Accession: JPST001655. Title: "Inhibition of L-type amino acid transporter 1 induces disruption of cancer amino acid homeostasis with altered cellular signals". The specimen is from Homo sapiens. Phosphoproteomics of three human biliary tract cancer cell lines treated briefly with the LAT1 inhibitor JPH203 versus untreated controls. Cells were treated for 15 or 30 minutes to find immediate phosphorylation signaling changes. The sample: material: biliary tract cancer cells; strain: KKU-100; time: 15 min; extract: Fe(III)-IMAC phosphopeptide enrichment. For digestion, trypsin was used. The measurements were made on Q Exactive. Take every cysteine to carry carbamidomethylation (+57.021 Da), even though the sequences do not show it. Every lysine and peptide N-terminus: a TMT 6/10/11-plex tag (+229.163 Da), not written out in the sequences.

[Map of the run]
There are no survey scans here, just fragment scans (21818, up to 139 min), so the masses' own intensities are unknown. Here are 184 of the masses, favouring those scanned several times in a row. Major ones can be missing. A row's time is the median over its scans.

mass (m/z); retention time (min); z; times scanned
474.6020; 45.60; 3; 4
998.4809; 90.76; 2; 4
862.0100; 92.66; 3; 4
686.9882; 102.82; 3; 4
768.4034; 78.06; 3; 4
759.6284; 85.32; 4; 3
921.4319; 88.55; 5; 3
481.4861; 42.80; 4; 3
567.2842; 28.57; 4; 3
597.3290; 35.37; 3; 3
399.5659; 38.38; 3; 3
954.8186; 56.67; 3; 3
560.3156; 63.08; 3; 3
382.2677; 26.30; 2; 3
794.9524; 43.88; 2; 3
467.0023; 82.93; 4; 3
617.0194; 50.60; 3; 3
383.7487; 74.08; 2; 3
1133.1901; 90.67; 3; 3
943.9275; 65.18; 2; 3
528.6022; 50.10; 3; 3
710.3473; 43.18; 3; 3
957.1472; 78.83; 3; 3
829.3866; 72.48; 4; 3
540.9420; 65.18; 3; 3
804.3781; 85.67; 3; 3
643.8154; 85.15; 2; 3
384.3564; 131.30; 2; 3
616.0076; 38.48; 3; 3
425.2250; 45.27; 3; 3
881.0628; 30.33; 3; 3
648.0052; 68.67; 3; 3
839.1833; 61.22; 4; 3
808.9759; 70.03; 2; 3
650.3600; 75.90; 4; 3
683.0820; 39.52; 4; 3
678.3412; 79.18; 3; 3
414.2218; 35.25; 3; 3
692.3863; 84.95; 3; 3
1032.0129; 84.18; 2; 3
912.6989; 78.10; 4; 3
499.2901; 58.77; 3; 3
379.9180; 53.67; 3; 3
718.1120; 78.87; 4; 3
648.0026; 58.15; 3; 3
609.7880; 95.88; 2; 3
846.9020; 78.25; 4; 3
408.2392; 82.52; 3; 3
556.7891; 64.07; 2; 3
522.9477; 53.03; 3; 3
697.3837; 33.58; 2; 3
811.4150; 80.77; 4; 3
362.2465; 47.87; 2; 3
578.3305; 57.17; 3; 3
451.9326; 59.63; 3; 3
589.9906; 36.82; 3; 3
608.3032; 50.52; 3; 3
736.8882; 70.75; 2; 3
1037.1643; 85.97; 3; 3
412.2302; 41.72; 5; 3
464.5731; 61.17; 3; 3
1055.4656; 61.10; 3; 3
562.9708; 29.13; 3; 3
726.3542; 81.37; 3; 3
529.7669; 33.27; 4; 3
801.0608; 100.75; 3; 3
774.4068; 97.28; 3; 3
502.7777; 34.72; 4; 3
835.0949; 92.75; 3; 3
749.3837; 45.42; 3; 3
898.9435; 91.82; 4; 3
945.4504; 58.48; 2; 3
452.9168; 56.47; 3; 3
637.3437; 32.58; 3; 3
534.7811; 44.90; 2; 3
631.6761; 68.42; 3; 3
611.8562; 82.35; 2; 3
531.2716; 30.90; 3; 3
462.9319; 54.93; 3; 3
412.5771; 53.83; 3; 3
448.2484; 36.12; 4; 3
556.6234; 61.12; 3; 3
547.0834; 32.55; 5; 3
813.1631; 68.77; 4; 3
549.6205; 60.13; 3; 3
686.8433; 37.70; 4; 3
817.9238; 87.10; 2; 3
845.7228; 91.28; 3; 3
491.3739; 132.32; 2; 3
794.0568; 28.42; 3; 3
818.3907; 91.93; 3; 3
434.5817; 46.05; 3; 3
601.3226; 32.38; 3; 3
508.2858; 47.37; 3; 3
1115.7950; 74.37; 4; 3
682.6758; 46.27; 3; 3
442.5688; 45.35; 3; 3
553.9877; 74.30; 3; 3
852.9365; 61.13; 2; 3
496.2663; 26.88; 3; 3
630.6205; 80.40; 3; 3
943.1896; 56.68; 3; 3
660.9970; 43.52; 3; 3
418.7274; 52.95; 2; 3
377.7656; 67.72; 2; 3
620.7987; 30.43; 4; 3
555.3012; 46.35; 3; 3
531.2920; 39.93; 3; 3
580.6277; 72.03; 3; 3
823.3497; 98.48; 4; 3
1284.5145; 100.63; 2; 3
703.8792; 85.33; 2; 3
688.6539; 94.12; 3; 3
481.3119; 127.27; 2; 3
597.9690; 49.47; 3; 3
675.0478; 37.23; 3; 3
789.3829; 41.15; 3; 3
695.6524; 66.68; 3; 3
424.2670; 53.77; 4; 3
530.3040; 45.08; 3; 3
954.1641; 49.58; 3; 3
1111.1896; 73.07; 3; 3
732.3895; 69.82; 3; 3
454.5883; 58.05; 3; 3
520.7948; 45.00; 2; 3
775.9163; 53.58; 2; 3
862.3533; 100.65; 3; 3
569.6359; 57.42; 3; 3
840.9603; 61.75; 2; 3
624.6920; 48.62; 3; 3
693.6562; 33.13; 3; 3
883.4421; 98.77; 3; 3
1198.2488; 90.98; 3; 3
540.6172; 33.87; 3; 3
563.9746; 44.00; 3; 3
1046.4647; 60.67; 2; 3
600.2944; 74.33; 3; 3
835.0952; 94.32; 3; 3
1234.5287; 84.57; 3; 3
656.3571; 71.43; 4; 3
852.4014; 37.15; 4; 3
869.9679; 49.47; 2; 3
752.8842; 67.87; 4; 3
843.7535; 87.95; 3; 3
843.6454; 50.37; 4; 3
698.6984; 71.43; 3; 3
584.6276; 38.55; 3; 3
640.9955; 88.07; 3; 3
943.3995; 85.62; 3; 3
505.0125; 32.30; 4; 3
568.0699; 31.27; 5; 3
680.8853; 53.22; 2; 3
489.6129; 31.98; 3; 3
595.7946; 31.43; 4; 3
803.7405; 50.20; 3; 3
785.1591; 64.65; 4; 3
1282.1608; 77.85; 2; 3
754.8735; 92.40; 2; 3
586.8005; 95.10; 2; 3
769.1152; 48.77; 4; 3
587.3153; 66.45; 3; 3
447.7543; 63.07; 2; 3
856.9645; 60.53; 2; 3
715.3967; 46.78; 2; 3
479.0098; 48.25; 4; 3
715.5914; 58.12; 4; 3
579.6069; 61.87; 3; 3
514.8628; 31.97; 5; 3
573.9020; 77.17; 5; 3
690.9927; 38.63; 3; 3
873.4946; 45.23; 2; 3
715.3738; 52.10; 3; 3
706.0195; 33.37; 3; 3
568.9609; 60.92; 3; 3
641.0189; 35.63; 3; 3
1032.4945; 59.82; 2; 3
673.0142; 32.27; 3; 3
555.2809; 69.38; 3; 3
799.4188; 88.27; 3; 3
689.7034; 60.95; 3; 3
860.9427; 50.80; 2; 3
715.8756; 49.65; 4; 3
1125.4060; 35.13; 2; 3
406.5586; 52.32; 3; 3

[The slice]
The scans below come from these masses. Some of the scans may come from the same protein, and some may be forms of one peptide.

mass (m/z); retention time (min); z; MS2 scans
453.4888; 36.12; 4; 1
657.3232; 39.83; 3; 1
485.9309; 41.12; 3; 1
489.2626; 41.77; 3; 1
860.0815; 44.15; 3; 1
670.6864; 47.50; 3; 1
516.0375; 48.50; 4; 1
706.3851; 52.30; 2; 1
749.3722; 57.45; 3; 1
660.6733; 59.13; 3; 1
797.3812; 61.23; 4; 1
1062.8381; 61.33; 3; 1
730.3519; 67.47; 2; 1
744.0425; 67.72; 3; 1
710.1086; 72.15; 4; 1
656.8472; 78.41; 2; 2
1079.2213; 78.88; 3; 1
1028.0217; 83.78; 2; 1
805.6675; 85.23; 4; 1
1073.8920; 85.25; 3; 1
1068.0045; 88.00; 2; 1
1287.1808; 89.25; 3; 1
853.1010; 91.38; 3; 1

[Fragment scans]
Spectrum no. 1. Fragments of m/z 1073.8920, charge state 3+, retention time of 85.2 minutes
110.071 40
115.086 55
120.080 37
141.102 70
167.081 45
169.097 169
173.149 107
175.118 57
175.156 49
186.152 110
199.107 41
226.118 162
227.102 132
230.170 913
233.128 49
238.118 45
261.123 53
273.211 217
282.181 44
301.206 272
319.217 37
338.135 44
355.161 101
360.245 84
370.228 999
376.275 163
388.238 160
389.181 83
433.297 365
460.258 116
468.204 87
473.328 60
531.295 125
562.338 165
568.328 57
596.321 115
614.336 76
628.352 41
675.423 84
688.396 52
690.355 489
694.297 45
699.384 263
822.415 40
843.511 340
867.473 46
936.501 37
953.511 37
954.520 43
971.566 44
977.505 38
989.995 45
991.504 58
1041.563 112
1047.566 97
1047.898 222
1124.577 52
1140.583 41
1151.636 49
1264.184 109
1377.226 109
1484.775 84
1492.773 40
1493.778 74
Labelled peaks: y1+ = 376.275; y2+ = 433.297; y3+ = 562.338; y4+ = 675.423; y6+ = 843.511; y7+ = 971.566; b1+ = 301.206; b2+ = 468.204; b4+ = 694.297; b2-H3PO4+ = 370.228; b4-H3PO4+ = 596.321; b6-H3PO4+ = 822.415; a1+ = 273.211; PAL internal = 282.181; PYQ internal = 389.181; tag ion = 230.170
Proposed sequence: AS[+79.9663]PEPELQLRPYQMEVAQPALEGK
How sure: good, 85%
Next best: ASPEPELQLRPY[+79.9663]QMEVAQPALEGK - speculative, 5%
Too few site-determining ions to place the modification firmly.
Protein: Interferon-induced helicase C domain-containing protein 1 (IFIH1, Q9BYX4)

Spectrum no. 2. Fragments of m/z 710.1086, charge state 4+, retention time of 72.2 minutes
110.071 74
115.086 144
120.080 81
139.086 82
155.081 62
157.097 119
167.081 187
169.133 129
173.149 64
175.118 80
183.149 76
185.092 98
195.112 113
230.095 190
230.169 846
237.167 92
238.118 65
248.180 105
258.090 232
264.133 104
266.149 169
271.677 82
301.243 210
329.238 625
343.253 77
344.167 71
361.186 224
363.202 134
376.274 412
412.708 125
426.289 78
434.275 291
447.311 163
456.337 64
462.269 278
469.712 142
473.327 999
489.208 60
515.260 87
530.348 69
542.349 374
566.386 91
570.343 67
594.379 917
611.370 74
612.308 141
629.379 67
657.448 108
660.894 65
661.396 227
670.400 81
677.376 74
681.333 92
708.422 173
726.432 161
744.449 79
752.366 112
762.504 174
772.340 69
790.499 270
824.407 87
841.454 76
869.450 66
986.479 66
Labelled peaks: y1+ = 376.274; y2+ = 473.327; y2++ = 237.167; y5+ = 824.407; y5++ = 412.708; b1+ = 329.238; b2+ = 426.289; b4+ = 594.379; b6+ = 790.499; y3-H3PO4+ = 542.349; y3-H3PO4++ = 271.677; y4-H3PO4+ = 629.379; y5-H3PO4+ = 726.432; a1+ = 301.243; a4+ = 566.386; a6+ = 762.504; PG internal = 155.081; PS-CO internal = 157.097; PS-H2O internal = 167.081; PS internal = 185.092; PP internal = 195.112; PC-CO internal = 230.095; PC internal = 258.090; PPA internal = 266.149; PPAP internal = 363.202; PPAPV internal = 462.269; tag ion = 230.169
Proposed sequence: VPPAPVPCPPPS[+79.9663]PGPSAVPSS[+79.9663]PK
How sure: tentative, 60%
Next best: VPPAPVPCPPPSPGPS[+79.9663]AVPSS[+79.9663]PK - speculative, 30%
Too few site-determining ions to place the modification firmly.
Protein: BAG family molecular chaperone regulator 3 (BAG3, O95817)

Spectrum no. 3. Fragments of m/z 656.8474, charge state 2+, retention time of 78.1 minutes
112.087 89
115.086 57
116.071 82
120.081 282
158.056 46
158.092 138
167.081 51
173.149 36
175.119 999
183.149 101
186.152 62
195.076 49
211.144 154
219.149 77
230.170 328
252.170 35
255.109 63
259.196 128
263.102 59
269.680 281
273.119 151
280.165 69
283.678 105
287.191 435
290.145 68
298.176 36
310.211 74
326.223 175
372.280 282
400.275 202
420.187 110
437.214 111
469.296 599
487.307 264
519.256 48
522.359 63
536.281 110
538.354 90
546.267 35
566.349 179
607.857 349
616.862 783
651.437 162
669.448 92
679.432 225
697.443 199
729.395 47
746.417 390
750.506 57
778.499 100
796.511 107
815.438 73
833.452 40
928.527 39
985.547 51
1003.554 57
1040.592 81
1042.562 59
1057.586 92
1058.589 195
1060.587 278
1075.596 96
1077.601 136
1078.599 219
Labelled peaks: y1+ = 175.119; y2+ = 290.145; y3+ = 437.214; y4+ = 536.281; y6+ = 746.417; b1+ = 287.191; b2+ = 400.275; y1-NH3+ = 158.092; y2-NH3+ = 273.119; y3-NH3+ = 420.187; y4-NH3+ = 519.256; y6-NH3+ = 729.395; y7-H3PO4+ = 815.438; y8-H3PO4+ = 928.527; b3-H3PO4+ = 469.296; b4-H3PO4+ = 566.349; b5-H3PO4+ = 679.432; b6-H3PO4+ = 778.499; b8-H3PO4+ = 1040.592; a1+ = 259.196; a2+ = 372.280; prec-H3PO4++ = 607.857; PI-CO internal = 183.149; PI internal = 211.144; FD internal = 263.102; PIV internal = 310.211; Imm-R-NH3 = 112.087; Imm-F = 120.081; tag ion = 230.170
Proposed sequence: GIS[+79.9663]PIVFDR
How sure: firm, 99%
Next best: none close
Protein: YTH domain-containing protein 1 (YTHDC1, Q96MU7)

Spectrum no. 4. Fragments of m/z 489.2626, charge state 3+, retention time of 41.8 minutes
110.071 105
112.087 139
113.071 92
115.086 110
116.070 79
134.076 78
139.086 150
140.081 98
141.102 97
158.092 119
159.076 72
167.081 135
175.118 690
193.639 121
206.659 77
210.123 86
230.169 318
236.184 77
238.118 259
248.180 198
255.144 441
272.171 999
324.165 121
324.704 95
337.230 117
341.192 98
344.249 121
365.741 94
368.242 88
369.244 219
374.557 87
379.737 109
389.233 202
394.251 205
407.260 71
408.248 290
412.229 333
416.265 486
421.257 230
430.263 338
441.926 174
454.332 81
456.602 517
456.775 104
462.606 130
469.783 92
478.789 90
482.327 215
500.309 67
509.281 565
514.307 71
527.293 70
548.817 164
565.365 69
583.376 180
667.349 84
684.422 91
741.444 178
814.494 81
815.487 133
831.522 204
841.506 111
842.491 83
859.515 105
Labelled peaks: y1+ = 175.118; y2+ = 272.171; b1++ = 193.639; b5++ = 379.737; b6+ = 859.515; b6++ = 430.263; b7++ = 478.789; b8++ = 514.307; y1-NH3+ = 158.092; y2-NH3+ = 255.144; y3-H3PO4+ = 341.192; y4-H3PO4+ = 412.229; y5-H3PO4+ = 509.281; y7-H3PO4+ = 667.349; b2-NH3+ = 482.327; b3-NH3+ = 583.376; b4-NH3+ = 684.422; b5-NH3+ = 741.444; b6-H2O+ = 841.506; b6-NH3+ = 842.491; b6-H2O++ = 421.257; b7-H2O++ = 469.783; b9-H3PO4++ = 548.817; a6+ = 831.522; prec-H3PO4+++ = 456.602; TG internal = 159.076; Imm-R-NH3 = 112.087; tag ion = 230.169
Proposed sequence: RLTTGTPAS[+79.9663]PR
How sure: firm, 99%
Next best: none close
Protein: GAS2-like protein 1 (GAS2L1, Q99501)

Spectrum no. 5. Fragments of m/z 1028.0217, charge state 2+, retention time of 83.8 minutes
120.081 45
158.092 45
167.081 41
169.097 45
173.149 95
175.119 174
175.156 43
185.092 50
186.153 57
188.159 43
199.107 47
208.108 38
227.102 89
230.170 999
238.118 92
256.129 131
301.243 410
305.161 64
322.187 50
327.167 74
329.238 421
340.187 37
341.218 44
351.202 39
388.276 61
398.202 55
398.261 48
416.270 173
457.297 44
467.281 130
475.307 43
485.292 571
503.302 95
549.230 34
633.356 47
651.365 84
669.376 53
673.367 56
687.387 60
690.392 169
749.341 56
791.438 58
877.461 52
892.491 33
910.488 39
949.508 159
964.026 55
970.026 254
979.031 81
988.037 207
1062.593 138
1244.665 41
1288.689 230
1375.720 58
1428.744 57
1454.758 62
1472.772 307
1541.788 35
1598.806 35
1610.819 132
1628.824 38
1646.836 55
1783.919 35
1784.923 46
Labelled peaks: y1+ = 175.119; y2+ = 322.187; y6+ = 690.392; y7+ = 791.438; y8+ = 892.491; y9+ = 949.508; y10+ = 1062.593; y12+ = 1288.689; y13+ = 1375.720; y14+ = 1472.772; b1+ = 329.238; b2+ = 416.270; y1-NH3+ = 158.092; y2-NH3+ = 305.161; y6-NH3+ = 673.367; y14-H2O+ = 1454.758; y15-H3PO4+ = 1541.788; y16-H3PO4+ = 1628.824; b2-H2O+ = 398.261; b3-H3PO4+ = 485.292; b5-H3PO4+ = 669.376; b5-H2O+ = 749.341; a1+ = 301.243; a2+ = 388.276; prec-H3PO4++ = 979.031; PS-H2O internal = 167.081; PA internal = 169.097; PS internal = 185.092; TP internal = 199.107; PE internal = 227.102; PAS-H2O internal = 238.118; PAS internal = 256.129; PEL internal = 340.187; Imm-F = 120.081; tag ion = 230.170
Proposed sequence: VSS[+79.9663]PSPELGTTPASIFR
How sure: firm, 98%
Next best: none close
Protein: GAS2-like protein 1 (GAS2L1, Q99501)

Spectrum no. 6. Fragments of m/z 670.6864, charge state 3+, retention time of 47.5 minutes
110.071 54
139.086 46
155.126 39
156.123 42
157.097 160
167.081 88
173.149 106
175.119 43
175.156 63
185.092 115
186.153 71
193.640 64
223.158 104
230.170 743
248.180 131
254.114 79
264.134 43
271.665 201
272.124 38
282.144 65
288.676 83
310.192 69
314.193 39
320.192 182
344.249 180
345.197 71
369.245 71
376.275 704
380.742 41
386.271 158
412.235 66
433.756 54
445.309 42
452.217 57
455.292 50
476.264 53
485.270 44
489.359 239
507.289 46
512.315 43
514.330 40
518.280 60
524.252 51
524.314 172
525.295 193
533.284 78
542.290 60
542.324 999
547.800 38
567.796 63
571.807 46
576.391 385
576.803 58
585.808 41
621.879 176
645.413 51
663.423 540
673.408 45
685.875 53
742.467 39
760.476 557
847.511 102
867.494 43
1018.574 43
Labelled peaks: y1+ = 376.275; y2+ = 489.359; y3+ = 576.391; y4+ = 663.423; y5+ = 760.476; y5++ = 380.742; y6+ = 847.511; y8+ = 1018.574; y12++ = 685.875; b1+ = 386.271; b1++ = 193.640; y4-H2O+ = 645.413; y5-H2O+ = 742.467; b2-H2O+ = 455.292; b3-H3PO4+ = 542.324; b3-H3PO4++ = 271.665; b4-H3PO4++ = 320.192; b6-H3PO4++ = 412.235; b6-H2O++ = 452.217; b8-H3PO4++ = 476.264; b9-H3PO4++ = 533.284; b10-H3PO4++ = 576.803; a2+ = 445.309; PS-CO internal = 157.097; PS-H2O internal = 167.081; PS internal = 185.092; SPS-H2O internal = 254.114; PPS-H2O internal = 264.134; SPS internal = 272.124; PPS internal = 282.144; tag ion = 230.170
Proposed sequence: RSS[+79.9663]PPSAGNSPSSLK
How sure: fair, 80%
Next best: RS[+79.9663]SPPSAGNSPSSLK - speculative, 15%
Too few site-determining ions to place the modification firmly.
Protein: Krueppel-like factor 3 (KLF3, P57682)

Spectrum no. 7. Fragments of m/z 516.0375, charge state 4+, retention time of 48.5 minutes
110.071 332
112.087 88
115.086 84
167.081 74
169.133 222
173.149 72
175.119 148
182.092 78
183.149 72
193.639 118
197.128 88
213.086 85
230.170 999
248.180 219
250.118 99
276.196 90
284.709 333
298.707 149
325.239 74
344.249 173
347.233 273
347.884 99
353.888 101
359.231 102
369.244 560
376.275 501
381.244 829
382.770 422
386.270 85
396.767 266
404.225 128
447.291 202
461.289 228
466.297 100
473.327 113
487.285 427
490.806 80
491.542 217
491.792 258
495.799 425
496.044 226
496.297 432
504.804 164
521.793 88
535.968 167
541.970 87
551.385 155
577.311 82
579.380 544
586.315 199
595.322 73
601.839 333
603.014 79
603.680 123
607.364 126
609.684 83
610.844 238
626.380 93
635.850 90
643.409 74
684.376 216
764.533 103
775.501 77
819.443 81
Labelled peaks: y1+ = 376.275; y4++ = 381.244; y6++ = 487.285; b1+ = 386.270; b1++ = 193.639; b3++ = 298.707; b4++ = 347.233; b5++ = 396.767; b6++ = 461.289; y3-NH3+ = 643.409; y7-H3PO4++ = 521.793; y8-H3PO4++ = 586.315; y9-H3PO4++ = 635.850; y10-H3PO4++ = 684.376; b2-NH3+ = 466.297; b3-NH3+ = 579.380; b5-NH3+ = 775.501; b7-H3PO4++ = 495.799; b9-H3PO4++ = 601.839; prec-H3PO4++++ = 491.542; PV-CO internal = 169.133; PV internal = 197.128; PD internal = 213.086; Imm-R-NH3 = 112.087; tag ion = 230.170; prec-H3PO4++++ 13C = 491.792; b7-H3PO4++ 13C = 496.297
Proposed sequence: RPLPVES[+79.9663]PDTQRK
How sure: firm, 99%
Next best: none close
Protein: Krueppel-like factor 3 (KLF3, P57682)

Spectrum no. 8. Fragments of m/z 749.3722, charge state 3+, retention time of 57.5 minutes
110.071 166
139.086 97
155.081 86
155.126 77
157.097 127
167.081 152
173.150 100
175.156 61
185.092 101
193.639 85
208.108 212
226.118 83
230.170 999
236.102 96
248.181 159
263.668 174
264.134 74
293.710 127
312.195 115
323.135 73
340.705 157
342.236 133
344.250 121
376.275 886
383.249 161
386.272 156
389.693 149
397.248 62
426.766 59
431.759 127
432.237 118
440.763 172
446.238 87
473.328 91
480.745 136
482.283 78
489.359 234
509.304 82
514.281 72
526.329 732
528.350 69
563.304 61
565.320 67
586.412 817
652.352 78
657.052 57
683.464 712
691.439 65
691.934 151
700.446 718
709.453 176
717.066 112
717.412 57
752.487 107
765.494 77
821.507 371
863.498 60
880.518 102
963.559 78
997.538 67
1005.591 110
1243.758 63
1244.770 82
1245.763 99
Labelled peaks: y1+ = 376.275; y2+ = 489.359; y3+ = 586.412; y3++ = 293.710; y4+ = 683.464; y4++ = 342.236; b1+ = 386.272; b1++ = 193.639; b5++ = 389.693; b6++ = 446.238; y5-H3PO4+ = 752.487; b3-H3PO4+ = 526.329; b3-H3PO4++ = 263.668; b4-H3PO4++ = 312.195; b5-H3PO4++ = 340.705; b6-H3PO4++ = 397.248; b7-H3PO4+ = 880.518; b7-H3PO4++ = 440.763; b7-H2O++ = 480.745; b8-H3PO4++ = 514.281; PG internal = 155.081; PS-CO internal = 157.097; PS-H2O internal = 167.081; PS internal = 185.092; tag ion = 230.170
Proposed sequence: RAS[+79.9663]PGLSM[+15.9949]PSSS[+79.9663]PPIK
How sure: fair, 80%
Next best: RAS[+79.9663]PGLSM[+15.9949]PSS[+79.9663]SPPIK - speculative, 10%; RAS[+79.9663]PGLSM[+15.9949]PS[+79.9663]SSPPIK - speculative, 10%
Too few site-determining ions to place the modification firmly.
Protein: Krueppel-like factor 3 (KLF3, P57682)

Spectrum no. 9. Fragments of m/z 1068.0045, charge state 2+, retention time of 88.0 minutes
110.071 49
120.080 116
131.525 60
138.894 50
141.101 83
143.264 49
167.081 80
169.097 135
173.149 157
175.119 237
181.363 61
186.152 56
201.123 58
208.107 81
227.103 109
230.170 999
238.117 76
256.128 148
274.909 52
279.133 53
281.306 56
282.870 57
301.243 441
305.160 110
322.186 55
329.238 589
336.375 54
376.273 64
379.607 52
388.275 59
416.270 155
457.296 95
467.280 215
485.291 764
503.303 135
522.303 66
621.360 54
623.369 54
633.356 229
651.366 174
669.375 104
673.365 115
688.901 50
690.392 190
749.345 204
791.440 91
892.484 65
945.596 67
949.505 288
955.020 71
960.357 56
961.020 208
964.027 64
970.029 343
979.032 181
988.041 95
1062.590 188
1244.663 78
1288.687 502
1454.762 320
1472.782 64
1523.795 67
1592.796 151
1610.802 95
Relative to scan 5, the neutral mass is about 79.97 Da heavier. Recurring here: that scan's y1+, y2+, y6+, y7+, y8+, y9+, y10+ and y12+.
Labelled peaks: y1+ = 175.119; y2+ = 322.186; y4+ = 522.303; y6+ = 690.392; y7+ = 791.440; y8+ = 892.484; y9+ = 949.505; y10+ = 1062.590; y12+ = 1288.687; b1+ = 329.238; b2+ = 416.270; y2-NH3+ = 305.160; y6-NH3+ = 673.365; y14-H3PO4+ = 1454.762; b3-H3PO4+ = 485.291; b5-H3PO4+ = 749.345; a1+ = 301.243; a2+ = 388.275; PA-CO internal = 141.101; PA internal = 169.097; SI internal = 201.123; PE internal = 227.103; PAS-H2O internal = 238.117; PAS internal = 256.128; Imm-F = 120.080; tag ion = 230.170
Proposed sequence: VSS[+79.9663]PS[+79.9663]PELGTTPASIFR
How sure: firm, 99%
Next best: none close
Protein: GAS2-like protein 1 (GAS2L1, Q99501)

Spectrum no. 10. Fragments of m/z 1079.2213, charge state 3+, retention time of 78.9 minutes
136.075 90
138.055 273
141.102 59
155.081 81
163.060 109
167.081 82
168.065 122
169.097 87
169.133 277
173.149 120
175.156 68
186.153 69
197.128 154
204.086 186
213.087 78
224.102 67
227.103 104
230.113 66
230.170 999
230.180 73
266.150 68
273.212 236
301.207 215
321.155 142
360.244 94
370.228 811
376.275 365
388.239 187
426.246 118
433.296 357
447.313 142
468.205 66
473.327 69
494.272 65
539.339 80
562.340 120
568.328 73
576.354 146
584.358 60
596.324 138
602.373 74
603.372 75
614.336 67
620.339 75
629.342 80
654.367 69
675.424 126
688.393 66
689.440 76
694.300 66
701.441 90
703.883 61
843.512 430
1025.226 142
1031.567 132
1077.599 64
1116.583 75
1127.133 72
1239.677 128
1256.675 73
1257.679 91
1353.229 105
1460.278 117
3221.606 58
Relative to scan 1, the neutral mass is about 15.99 Da heavier. Shared peaks include scan 1's b1+, b2+, b4+, y1+, y2+, y3+, y4+ and y6+.
Labelled peaks: y1+ = 376.275; y2+ = 433.296; y3+ = 562.340; y4+ = 675.424; y6+ = 843.512; b1+ = 301.207; b2+ = 468.205; b4+ = 694.300; b2-H3PO4+ = 370.228; b4-H3PO4+ = 596.324; a1+ = 273.212; Imm-Y = 136.075; tag ion = 230.170
Proposed sequence: AS[+79.9663]PEPELQLRPYQM[+15.9949]EVAQPALEGK
How sure: good, 90%
Next best: none close
Protein: Interferon-induced helicase C domain-containing protein 1 (IFIH1, Q9BYX4)

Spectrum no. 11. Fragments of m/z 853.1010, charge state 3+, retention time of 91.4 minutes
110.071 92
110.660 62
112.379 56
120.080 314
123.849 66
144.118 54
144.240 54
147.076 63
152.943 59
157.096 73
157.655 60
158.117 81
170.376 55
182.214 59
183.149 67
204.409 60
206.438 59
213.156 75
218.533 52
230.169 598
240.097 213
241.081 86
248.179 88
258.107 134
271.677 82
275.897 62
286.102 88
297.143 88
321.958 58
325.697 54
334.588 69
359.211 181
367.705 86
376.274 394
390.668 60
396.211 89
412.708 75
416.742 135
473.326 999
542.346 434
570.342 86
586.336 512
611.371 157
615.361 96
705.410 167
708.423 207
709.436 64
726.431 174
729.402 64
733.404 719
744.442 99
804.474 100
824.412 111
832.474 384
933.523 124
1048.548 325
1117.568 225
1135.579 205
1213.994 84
Labelled peaks: y1+ = 376.274; y2+ = 473.326; y5+ = 824.412; y5++ = 412.708; b1+ = 359.211; b3+ = 586.336; b4+ = 733.404; b5+ = 832.474; b6+ = 933.523; b7+ = 1048.548; b8+ = 1135.579; y3-H3PO4+ = 542.346; y3-H3PO4++ = 271.677; y5-H3PO4+ = 726.431; b8-H2O+ = 1117.568; a4+ = 705.410; a5+ = 804.474; EQ-H2O internal = 240.097; EQ internal = 258.107; Imm-F = 120.080; tag ion = 230.169
Proposed sequence: ELNFVTDSVEQELPSS[+79.9663]PK
How sure: firm, 99%
Next best: none close
Protein: Centrosomal protein of 76 kDa (CEP76, Q8TAP6)

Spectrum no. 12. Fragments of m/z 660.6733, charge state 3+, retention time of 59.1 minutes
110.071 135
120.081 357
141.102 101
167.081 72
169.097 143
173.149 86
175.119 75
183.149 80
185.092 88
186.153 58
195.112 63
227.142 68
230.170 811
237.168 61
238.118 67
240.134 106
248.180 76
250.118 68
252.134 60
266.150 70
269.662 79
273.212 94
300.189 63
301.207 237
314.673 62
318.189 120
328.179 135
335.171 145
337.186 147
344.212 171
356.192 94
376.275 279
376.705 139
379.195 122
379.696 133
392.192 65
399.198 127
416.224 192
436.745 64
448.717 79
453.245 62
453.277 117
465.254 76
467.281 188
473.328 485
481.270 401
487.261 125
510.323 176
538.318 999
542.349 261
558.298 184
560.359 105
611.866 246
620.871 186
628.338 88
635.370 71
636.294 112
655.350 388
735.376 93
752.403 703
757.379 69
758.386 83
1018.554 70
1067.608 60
Labelled peaks: y1+ = 376.275; y2+ = 473.328; y2++ = 237.168; y3+ = 560.359; b1+ = 344.212; b2+ = 481.270; b3+ = 628.338; b3++ = 314.673; b4+ = 757.379; b4++ = 379.195; y3-H2O+ = 542.349; a2+ = 453.277; Imm-H = 110.071; Imm-F = 120.081; tag ion = 230.170; b4++ 13C = 379.696; b4+ 13C = 758.386
Proposed sequence: NHFESS[+79.9663]PLPTSPK at M+1
How sure: tentative, 40%
Next best: NHFES[+79.9663]SPLPTSPK at M+1 - speculative, 15%; NHFESSPLPT[+79.9663]SPK at M+1 - speculative, 5%; NHFESSPLPTS[+79.9663]PK at M+1 - speculative, 5%
Too few site-determining ions to place the modification firmly.
Protein: Potassium voltage-gated channel subfamily B member 1 (KCNB1, Q14721), if the peptide is right

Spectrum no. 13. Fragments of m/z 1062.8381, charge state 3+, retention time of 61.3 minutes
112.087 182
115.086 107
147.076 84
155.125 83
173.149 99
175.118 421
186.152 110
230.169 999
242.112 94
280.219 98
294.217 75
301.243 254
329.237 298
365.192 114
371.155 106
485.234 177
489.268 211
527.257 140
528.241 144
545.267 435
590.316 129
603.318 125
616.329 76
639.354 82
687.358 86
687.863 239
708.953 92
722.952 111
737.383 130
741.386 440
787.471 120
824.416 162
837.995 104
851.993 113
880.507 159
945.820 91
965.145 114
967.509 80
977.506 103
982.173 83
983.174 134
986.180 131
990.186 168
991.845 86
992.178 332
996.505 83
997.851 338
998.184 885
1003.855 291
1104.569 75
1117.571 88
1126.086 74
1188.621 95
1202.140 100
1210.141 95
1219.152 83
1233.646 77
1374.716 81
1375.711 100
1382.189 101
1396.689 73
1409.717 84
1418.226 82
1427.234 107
Labelled peaks: y1+ = 175.118; y5+ = 545.267; y7+ = 741.386; y10+ = 996.505; b1+ = 329.237; b2+ = 489.268; b3+ = 590.316; b4+ = 737.383; b5+ = 824.416; b8++ = 603.318; y5-H2O+ = 527.257; y5-NH3+ = 528.241; y12-H2O++ = 616.329; b10-H3PO4++ = 687.358; a1+ = 301.243; PGS internal = 242.112; PGSE internal = 371.155; Imm-R-NH3 = 112.087; tag ion = 230.169
Proposed sequence: VCTFSPQRVS[+79.9663]PTTS[+79.9663]PRPASPVPGSER
How sure: speculative, 30%
Next best: VCTFSPQRVS[+79.9663]PTTSPRPAS[+79.9663]PVPGSER - speculative, 30%; VCTFSPQRVSPTTS[+79.9663]PRPAS[+79.9663]PVPGSER - speculative, 10%; VCTFSPQRVS[+79.9663]PTT[+79.9663]SPRPASPVPGSER - speculative, 5%
Too few site-determining ions to place the modification firmly.
Protein: GAS2-like protein 1 (GAS2L1, Q99501), if the peptide is right

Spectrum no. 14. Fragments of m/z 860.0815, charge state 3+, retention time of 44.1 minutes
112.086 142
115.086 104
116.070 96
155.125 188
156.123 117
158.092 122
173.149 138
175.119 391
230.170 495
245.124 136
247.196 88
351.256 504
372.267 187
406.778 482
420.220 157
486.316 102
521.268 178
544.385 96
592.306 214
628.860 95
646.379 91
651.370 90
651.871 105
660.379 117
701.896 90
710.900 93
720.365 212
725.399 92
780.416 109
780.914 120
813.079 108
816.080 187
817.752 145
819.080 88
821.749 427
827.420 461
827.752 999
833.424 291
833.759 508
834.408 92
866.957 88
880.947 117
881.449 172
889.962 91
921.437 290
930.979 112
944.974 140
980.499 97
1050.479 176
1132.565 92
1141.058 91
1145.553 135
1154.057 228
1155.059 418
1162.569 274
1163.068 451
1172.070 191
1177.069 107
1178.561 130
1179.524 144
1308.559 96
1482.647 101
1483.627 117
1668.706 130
Labelled peaks: y1+ = 175.119; y4+ = 420.220; y5+ = 521.268; y6+ = 592.306; y7+ = 720.365; y8+ = 834.408; y9+ = 921.437; y10+ = 1050.479; y11+ = 1179.524; y12+ = 1308.559; y15+ = 1668.706; b2++ = 372.267; y1-NH3+ = 158.092; y2-NH3+ = 245.124; b3-H3PO4++ = 406.778; b7-H3PO4++ = 651.370; b9-H3PO4++ = 780.416; b11-H3PO4++ = 880.947; b12-H3PO4++ = 944.974; b13-H3PO4++ = 980.499; prec-H3PO4+++ = 827.420; Imm-R-NH3 = 112.086; tag ion = 230.170; b7-H3PO4++ 13C = 651.871; b9-H3PO4++ 13C = 780.914; prec-H3PO4+++ 13C = 827.752; b11-H3PO4++ 13C = 881.449
Proposed sequence: KRS[+79.9663]WSSEEESNQATGTSR
How sure: good, 95%
Next best: none close
Protein: F-box DNA helicase 1 (FBH1, Q8NFZ0)

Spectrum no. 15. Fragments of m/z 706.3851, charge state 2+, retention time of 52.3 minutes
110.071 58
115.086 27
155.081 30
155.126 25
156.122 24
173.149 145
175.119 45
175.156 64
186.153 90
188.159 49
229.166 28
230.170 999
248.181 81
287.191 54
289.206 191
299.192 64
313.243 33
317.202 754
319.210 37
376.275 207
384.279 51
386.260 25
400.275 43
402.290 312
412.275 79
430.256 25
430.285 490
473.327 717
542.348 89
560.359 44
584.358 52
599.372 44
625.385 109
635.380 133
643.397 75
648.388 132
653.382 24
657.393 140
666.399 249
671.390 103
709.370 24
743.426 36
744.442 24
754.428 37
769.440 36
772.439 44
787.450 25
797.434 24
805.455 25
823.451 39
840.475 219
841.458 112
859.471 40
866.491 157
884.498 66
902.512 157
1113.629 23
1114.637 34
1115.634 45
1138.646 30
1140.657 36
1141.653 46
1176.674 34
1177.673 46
Labelled peaks: y1+ = 376.275; y2+ = 473.327; b1+ = 317.202; b2+ = 430.285; b4+ = 584.358; b5+ = 671.390; b6+ = 772.439; y3-H3PO4+ = 542.348; y4-H3PO4+ = 643.397; y6-H3PO4+ = 787.450; y7-H3PO4+ = 884.498; b2-H2O+ = 412.275; b5-H2O+ = 653.382; b6-H2O+ = 754.428; b7-H3PO4+ = 841.458; a1+ = 289.206; a2+ = 402.290; a6+ = 744.442; prec-H3PO4++ = 657.393; PG internal = 155.081; tag ion = 230.170
Proposed sequence: SLPGSTS[+79.9663]PK
How sure: good, 90%
Next best: SLPGST[+79.9663]SPK - speculative, 10%
Too few site-determining ions to place the modification firmly.
Protein: Potassium voltage-gated channel subfamily B member 1 (KCNB1, Q14721)

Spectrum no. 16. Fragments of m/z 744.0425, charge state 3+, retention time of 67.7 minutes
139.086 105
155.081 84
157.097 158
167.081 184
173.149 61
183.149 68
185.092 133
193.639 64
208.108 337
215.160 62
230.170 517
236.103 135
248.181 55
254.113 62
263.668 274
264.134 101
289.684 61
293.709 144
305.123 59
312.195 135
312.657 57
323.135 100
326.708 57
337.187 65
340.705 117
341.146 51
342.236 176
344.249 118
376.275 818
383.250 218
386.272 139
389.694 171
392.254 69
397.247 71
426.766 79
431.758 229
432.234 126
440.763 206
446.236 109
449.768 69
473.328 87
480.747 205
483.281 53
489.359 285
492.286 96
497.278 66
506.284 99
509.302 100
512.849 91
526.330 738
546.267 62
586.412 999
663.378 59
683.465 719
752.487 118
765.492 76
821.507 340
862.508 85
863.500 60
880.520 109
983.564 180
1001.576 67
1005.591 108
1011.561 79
Labelled peaks: y1+ = 376.275; y2+ = 489.359; y3+ = 586.412; y3++ = 293.709; y4+ = 683.465; y4++ = 342.236; b1+ = 386.272; b1++ = 193.639; b3++ = 312.657; b5++ = 389.694; b6++ = 446.236; y5-H3PO4+ = 752.487; b3-H3PO4+ = 526.330; b3-H3PO4++ = 263.668; b4-H3PO4++ = 312.195; b5-H3PO4++ = 340.705; b6-H3PO4++ = 397.247; b7-H3PO4+ = 880.520; b7-H3PO4++ = 440.763; b7-H2O++ = 480.747; b8-H3PO4+ = 1011.561; b8-H3PO4++ = 506.284; b8-H2O++ = 546.267; PG internal = 155.081; PS-CO internal = 157.097; PS-H2O internal = 167.081; PS internal = 185.092; tag ion = 230.170
Proposed sequence: RAS[+79.9663]PGLSMPSSS[+79.9663]PPIK
How sure: fair, 80%
Next best: RAS[+79.9663]PGLSMPS[+79.9663]SSPPIK - speculative, 10%; RAS[+79.9663]PGLSMPSS[+79.9663]SPPIK - speculative, 10%
Too few site-determining ions to place the modification firmly.
Protein: Krueppel-like factor 3 (KLF3, P57682)

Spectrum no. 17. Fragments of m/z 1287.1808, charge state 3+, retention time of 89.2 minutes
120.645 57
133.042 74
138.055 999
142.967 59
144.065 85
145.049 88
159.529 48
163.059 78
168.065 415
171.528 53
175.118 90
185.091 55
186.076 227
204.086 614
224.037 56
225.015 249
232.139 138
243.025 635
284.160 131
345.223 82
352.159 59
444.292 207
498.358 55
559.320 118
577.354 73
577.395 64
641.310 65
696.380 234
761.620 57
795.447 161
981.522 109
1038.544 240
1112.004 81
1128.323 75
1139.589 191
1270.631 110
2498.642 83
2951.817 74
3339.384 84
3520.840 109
Labelled peaks: none
Proposed sequence: unknown

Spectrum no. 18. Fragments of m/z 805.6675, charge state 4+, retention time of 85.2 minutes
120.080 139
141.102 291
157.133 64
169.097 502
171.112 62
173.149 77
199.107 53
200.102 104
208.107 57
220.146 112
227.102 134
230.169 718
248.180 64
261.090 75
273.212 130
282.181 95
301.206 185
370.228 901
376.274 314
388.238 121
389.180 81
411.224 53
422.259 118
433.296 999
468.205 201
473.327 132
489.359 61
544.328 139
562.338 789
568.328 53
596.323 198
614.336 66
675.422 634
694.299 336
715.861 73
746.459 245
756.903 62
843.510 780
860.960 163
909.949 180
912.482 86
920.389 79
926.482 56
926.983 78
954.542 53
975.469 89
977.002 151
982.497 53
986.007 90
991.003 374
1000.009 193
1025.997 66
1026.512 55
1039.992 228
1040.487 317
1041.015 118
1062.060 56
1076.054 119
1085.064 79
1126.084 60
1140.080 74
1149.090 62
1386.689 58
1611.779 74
Same neutral mass as scan 1, at another charge and at about the same time. The peaks in common include that scan's b1+, b2+, b4+, y1+, y2+, y3+, y4+ and y6+.
Labelled peaks: y1+ = 376.274; y2+ = 433.296; y3+ = 562.338; y4+ = 675.422; y5+ = 746.459; y6+ = 843.510; y6++ = 422.259; b1+ = 301.206; b2+ = 468.205; b4+ = 694.299; b6+ = 920.389; b10++ = 715.861; b13++ = 909.949; b14++ = 975.469; b15++ = 1039.992; y3-H2O+ = 544.328; y7-NH3+ = 954.542; y12-NH3++ = 756.903; b2-H3PO4+ = 370.228; b4-H3PO4+ = 596.323; b13-H3PO4++ = 860.960; b14-H3PO4++ = 926.482; b15-H3PO4++ = 991.003; b17-H3PO4++ = 1076.054; b18-H3PO4++ = 1140.080; a1+ = 273.212; PA-CO internal = 141.102; PA internal = 169.097; VA internal = 171.112; PE-CO internal = 199.107; AQ internal = 200.102; PE internal = 227.102; ME internal = 261.090; PAL internal = 282.181; PYQ internal = 389.180; PALE internal = 411.224; tag ion = 230.169; b14-H3PO4++ 13C = 926.983; b15++ 13C = 1040.487
Proposed sequence: AS[+79.9663]PEPELQLRPYQMEVAQPALEGK
How sure: firm, 99%
Next best: none close
Protein: Interferon-induced helicase C domain-containing protein 1 (IFIH1, Q9BYX4)

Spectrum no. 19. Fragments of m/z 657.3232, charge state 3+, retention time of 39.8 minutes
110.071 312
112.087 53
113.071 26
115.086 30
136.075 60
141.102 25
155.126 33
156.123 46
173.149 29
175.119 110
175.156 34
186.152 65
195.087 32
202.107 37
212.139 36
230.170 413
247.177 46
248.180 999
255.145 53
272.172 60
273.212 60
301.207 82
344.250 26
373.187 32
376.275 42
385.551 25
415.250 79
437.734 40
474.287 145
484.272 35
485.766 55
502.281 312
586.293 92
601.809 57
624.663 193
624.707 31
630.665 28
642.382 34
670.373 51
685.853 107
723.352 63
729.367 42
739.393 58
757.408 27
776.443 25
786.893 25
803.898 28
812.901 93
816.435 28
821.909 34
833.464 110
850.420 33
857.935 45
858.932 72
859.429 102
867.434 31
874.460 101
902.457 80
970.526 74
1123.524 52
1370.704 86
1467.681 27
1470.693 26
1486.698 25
Labelled peaks: none
Proposed sequence: none found

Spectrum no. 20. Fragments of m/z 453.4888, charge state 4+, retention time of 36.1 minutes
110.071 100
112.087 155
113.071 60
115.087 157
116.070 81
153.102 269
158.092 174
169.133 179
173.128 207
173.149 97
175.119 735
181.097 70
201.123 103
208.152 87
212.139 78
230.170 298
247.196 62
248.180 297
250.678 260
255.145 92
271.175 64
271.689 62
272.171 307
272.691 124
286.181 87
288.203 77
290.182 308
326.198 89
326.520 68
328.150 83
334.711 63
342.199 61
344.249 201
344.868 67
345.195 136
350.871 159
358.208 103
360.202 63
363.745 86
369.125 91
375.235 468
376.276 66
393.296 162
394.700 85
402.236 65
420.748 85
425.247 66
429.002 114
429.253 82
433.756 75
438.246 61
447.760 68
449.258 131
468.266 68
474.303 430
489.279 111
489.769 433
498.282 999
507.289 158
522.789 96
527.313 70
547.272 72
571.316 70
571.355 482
Labelled peaks: y1+ = 175.119; y2+ = 288.203; y3+ = 375.235; y4+ = 474.303; y5+ = 571.355; y5++ = 286.181; y1-NH3+ = 158.092; y2-NH3+ = 271.175; y3-NH3+ = 358.208; b4-H3PO4++ = 334.711; b6-H3PO4++ = 447.760; Imm-R-NH3 = 112.087; tag ion = 230.170
Proposed sequence: RGS[+79.9663]RPEM[+15.9949]TPVSLR
How sure: good, 85%
Next best: none close
Protein: GAS2-like protein 1 (GAS2L1, Q99501)

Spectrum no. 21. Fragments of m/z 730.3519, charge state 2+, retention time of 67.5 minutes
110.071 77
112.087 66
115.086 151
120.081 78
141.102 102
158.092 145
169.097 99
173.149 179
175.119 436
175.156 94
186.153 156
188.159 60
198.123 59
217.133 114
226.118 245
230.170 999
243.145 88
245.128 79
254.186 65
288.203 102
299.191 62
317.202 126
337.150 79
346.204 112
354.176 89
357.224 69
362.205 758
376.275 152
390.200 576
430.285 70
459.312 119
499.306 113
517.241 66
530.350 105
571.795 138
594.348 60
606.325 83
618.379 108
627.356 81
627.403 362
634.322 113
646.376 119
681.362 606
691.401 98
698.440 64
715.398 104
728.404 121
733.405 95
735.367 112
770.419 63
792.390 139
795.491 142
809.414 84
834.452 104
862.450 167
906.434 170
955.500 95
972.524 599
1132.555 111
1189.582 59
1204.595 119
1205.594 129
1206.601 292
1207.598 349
Labelled peaks: y1+ = 175.119; y2+ = 288.203; b1+ = 390.200; b3+ = 634.322; b4+ = 735.367; b5+ = 792.390; b6+ = 906.434; y1-NH3+ = 158.092; y3-H3PO4+ = 357.224; y6-H3PO4+ = 627.356; y7-H3PO4+ = 728.404; y9-H3PO4+ = 972.524; a1+ = 362.205; a3+ = 606.325; prec-H3PO4++ = 681.362; PFTGN internal = 517.241; Imm-R-NH3 = 112.087; Imm-F = 120.081; tag ion = 230.170
Proposed sequence: CPFTGNVS[+79.9663]IR
How sure: firm, 99%
Next best: none close
Protein: Small ribosomal subunit protein uS17 (RPS11, P62280)

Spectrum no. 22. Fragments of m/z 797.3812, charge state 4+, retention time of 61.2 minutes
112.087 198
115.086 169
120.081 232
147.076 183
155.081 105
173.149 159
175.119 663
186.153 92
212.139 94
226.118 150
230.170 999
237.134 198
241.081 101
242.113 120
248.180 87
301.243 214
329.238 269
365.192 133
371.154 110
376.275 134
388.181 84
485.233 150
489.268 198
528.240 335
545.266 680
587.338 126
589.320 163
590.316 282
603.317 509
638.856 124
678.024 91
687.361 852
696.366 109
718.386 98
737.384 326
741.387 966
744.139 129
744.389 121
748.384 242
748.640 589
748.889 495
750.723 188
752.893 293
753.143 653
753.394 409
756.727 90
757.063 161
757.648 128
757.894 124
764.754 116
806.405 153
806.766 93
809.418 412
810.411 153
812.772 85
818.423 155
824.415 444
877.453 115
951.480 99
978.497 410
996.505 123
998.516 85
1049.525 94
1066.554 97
Labelled peaks: y1+ = 175.119; y5+ = 545.266; y7+ = 741.387; b1+ = 329.238; b2+ = 489.268; b3+ = 590.316; b4+ = 737.384; b5+ = 824.415; b7+ = 1049.525; b8++ = 603.317; y5-NH3+ = 528.240; y8-H3PO4+ = 810.411; y10-H3PO4+ = 978.497; y16-H3PO4++ = 809.418; b5-H2O+ = 806.405; b10-H3PO4++ = 687.361; a1+ = 301.243; PG internal = 155.081; PQ internal = 226.118; PGS internal = 242.113; PGSE internal = 371.154; Imm-R-NH3 = 112.087; Imm-F = 120.081; tag ion = 230.170
Proposed sequence: VCTFSPQRVS[+79.9663]PTTSPRPAS[+79.9663]PVPGSER
How sure: good, 85%
Next best: VCTFSPQRVS[+79.9663]PTTS[+79.9663]PRPASPVPGSER - speculative, 5%
Too few site-determining ions to place the modification firmly.
Protein: GAS2-like protein 1 (GAS2L1, Q99501)

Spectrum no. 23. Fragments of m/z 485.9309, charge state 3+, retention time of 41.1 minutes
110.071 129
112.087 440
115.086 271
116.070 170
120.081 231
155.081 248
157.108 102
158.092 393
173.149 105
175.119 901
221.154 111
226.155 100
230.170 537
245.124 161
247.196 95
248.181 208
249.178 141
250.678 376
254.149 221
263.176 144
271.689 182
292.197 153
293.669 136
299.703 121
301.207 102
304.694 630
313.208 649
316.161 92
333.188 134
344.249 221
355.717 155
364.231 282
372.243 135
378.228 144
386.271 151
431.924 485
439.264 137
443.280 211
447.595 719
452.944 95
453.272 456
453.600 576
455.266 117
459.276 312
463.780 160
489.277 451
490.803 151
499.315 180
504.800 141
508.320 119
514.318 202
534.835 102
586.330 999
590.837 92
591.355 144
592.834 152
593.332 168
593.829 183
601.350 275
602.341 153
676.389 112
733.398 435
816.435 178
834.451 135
Labelled peaks: y1+ = 175.119; y3+ = 333.188; y5+ = 489.277; y6+ = 586.330; y6++ = 293.669; y7+ = 733.398; b1+ = 386.271; b2++ = 271.689; y1-H2O+ = 157.108; y1-NH3+ = 158.092; y2-NH3+ = 245.124; y3-NH3+ = 316.161; y8-H3PO4+ = 816.435; b2-NH3++ = 263.176; b3-H3PO4++ = 313.208; b6-H3PO4++ = 463.780; prec-H3PO4+++ = 453.272; PGV internal = 254.149; Imm-R-NH3 = 112.087; Imm-F = 120.081; tag ion = 230.170
Proposed sequence: RRT[+79.9663]FPGVASR
How sure: firm, 99%
Next best: none close
Protein: Cell division cycle-associated protein 7 (CDCA7, Q9BWT1)

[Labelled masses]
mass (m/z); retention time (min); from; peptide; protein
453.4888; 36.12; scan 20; RGS[+79.9663]RPEM[+15.9949]TPVSLR; GAS2L1
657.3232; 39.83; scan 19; unknown; -
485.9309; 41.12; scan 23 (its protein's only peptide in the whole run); RRT[+79.9663]FPGVASR; CDCA7 (rests on one peptide)
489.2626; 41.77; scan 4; RLTTGTPAS[+79.9663]PR; GAS2L1
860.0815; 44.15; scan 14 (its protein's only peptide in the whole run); KRS[+79.9663]WSSEEESNQATGTSR; FBH1 (rests on one peptide)
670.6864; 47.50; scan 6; RSS[+79.9663]PPSAGNSPSSLK (site uncertain); KLF3
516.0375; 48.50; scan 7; RPLPVES[+79.9663]PDTQRK; KLF3
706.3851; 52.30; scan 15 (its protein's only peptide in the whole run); SLPGSTS[+79.9663]PK (site uncertain); KCNB1 (rests on one peptide)
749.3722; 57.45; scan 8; RAS[+79.9663]PGLSM[+15.9949]PSSS[+79.9663]PPIK (site uncertain); KLF3
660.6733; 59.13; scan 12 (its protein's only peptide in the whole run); NHFESS[+79.9663]PLPTSPK at M+1 (only a guess); KCNB1, if the peptide is right (rests on one peptide)
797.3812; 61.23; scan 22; VCTFSPQRVS[+79.9663]PTTSPRPAS[+79.9663]PVPGSER (site uncertain); GAS2L1
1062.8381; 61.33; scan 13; VCTFSPQRVS[+79.9663]PTTS[+79.9663]PRPASPVPGSER (only a guess); GAS2L1, if the peptide is right
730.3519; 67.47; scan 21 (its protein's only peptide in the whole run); CPFTGNVS[+79.9663]IR; RPS11 (rests on one peptide)
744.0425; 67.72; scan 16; RAS[+79.9663]PGLSMPSSS[+79.9663]PPIK (site uncertain); KLF3
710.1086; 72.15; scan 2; VPPAPVPCPPPS[+79.9663]PGPSAVPSS[+79.9663]PK (site uncertain); BAG3
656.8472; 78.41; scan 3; GIS[+79.9663]PIVFDR; YTHDC1
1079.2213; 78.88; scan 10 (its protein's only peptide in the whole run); AS[+79.9663]PEPELQLRPYQM[+15.9949]EVAQPALEGK; IFIH1 (rests on one peptide)
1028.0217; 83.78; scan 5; VSS[+79.9663]PSPELGTTPASIFR; GAS2L1
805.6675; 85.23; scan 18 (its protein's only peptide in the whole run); AS[+79.9663]PEPELQLRPYQMEVAQPALEGK; IFIH1 (rests on one peptide)
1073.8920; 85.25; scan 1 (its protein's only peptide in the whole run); AS[+79.9663]PEPELQLRPYQMEVAQPALEGK (site uncertain); IFIH1 (rests on one peptide)
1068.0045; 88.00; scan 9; VSS[+79.9663]PS[+79.9663]PELGTTPASIFR; GAS2L1
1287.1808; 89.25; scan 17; unknown; -
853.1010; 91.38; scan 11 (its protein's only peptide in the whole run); ELNFVTDSVEQELPSS[+79.9663]PK; CEP76 (rests on one peptide)

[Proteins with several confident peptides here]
- Scans 4, 5, 9, 20 and 22: 4 peptides of GAS2-like protein 1 (GAS2L1, Q99501). These scans cover residues 288-326, 386-396 and 488-504 of its 681 residues. Scan 13 may belong here too.
- Scans 6, 7, 8 and 16: 3 peptides of Krueppel-like factor 3 (KLF3, P57682). These scans cover residues 69-83, 90-105 and 244-256 of its 345 residues.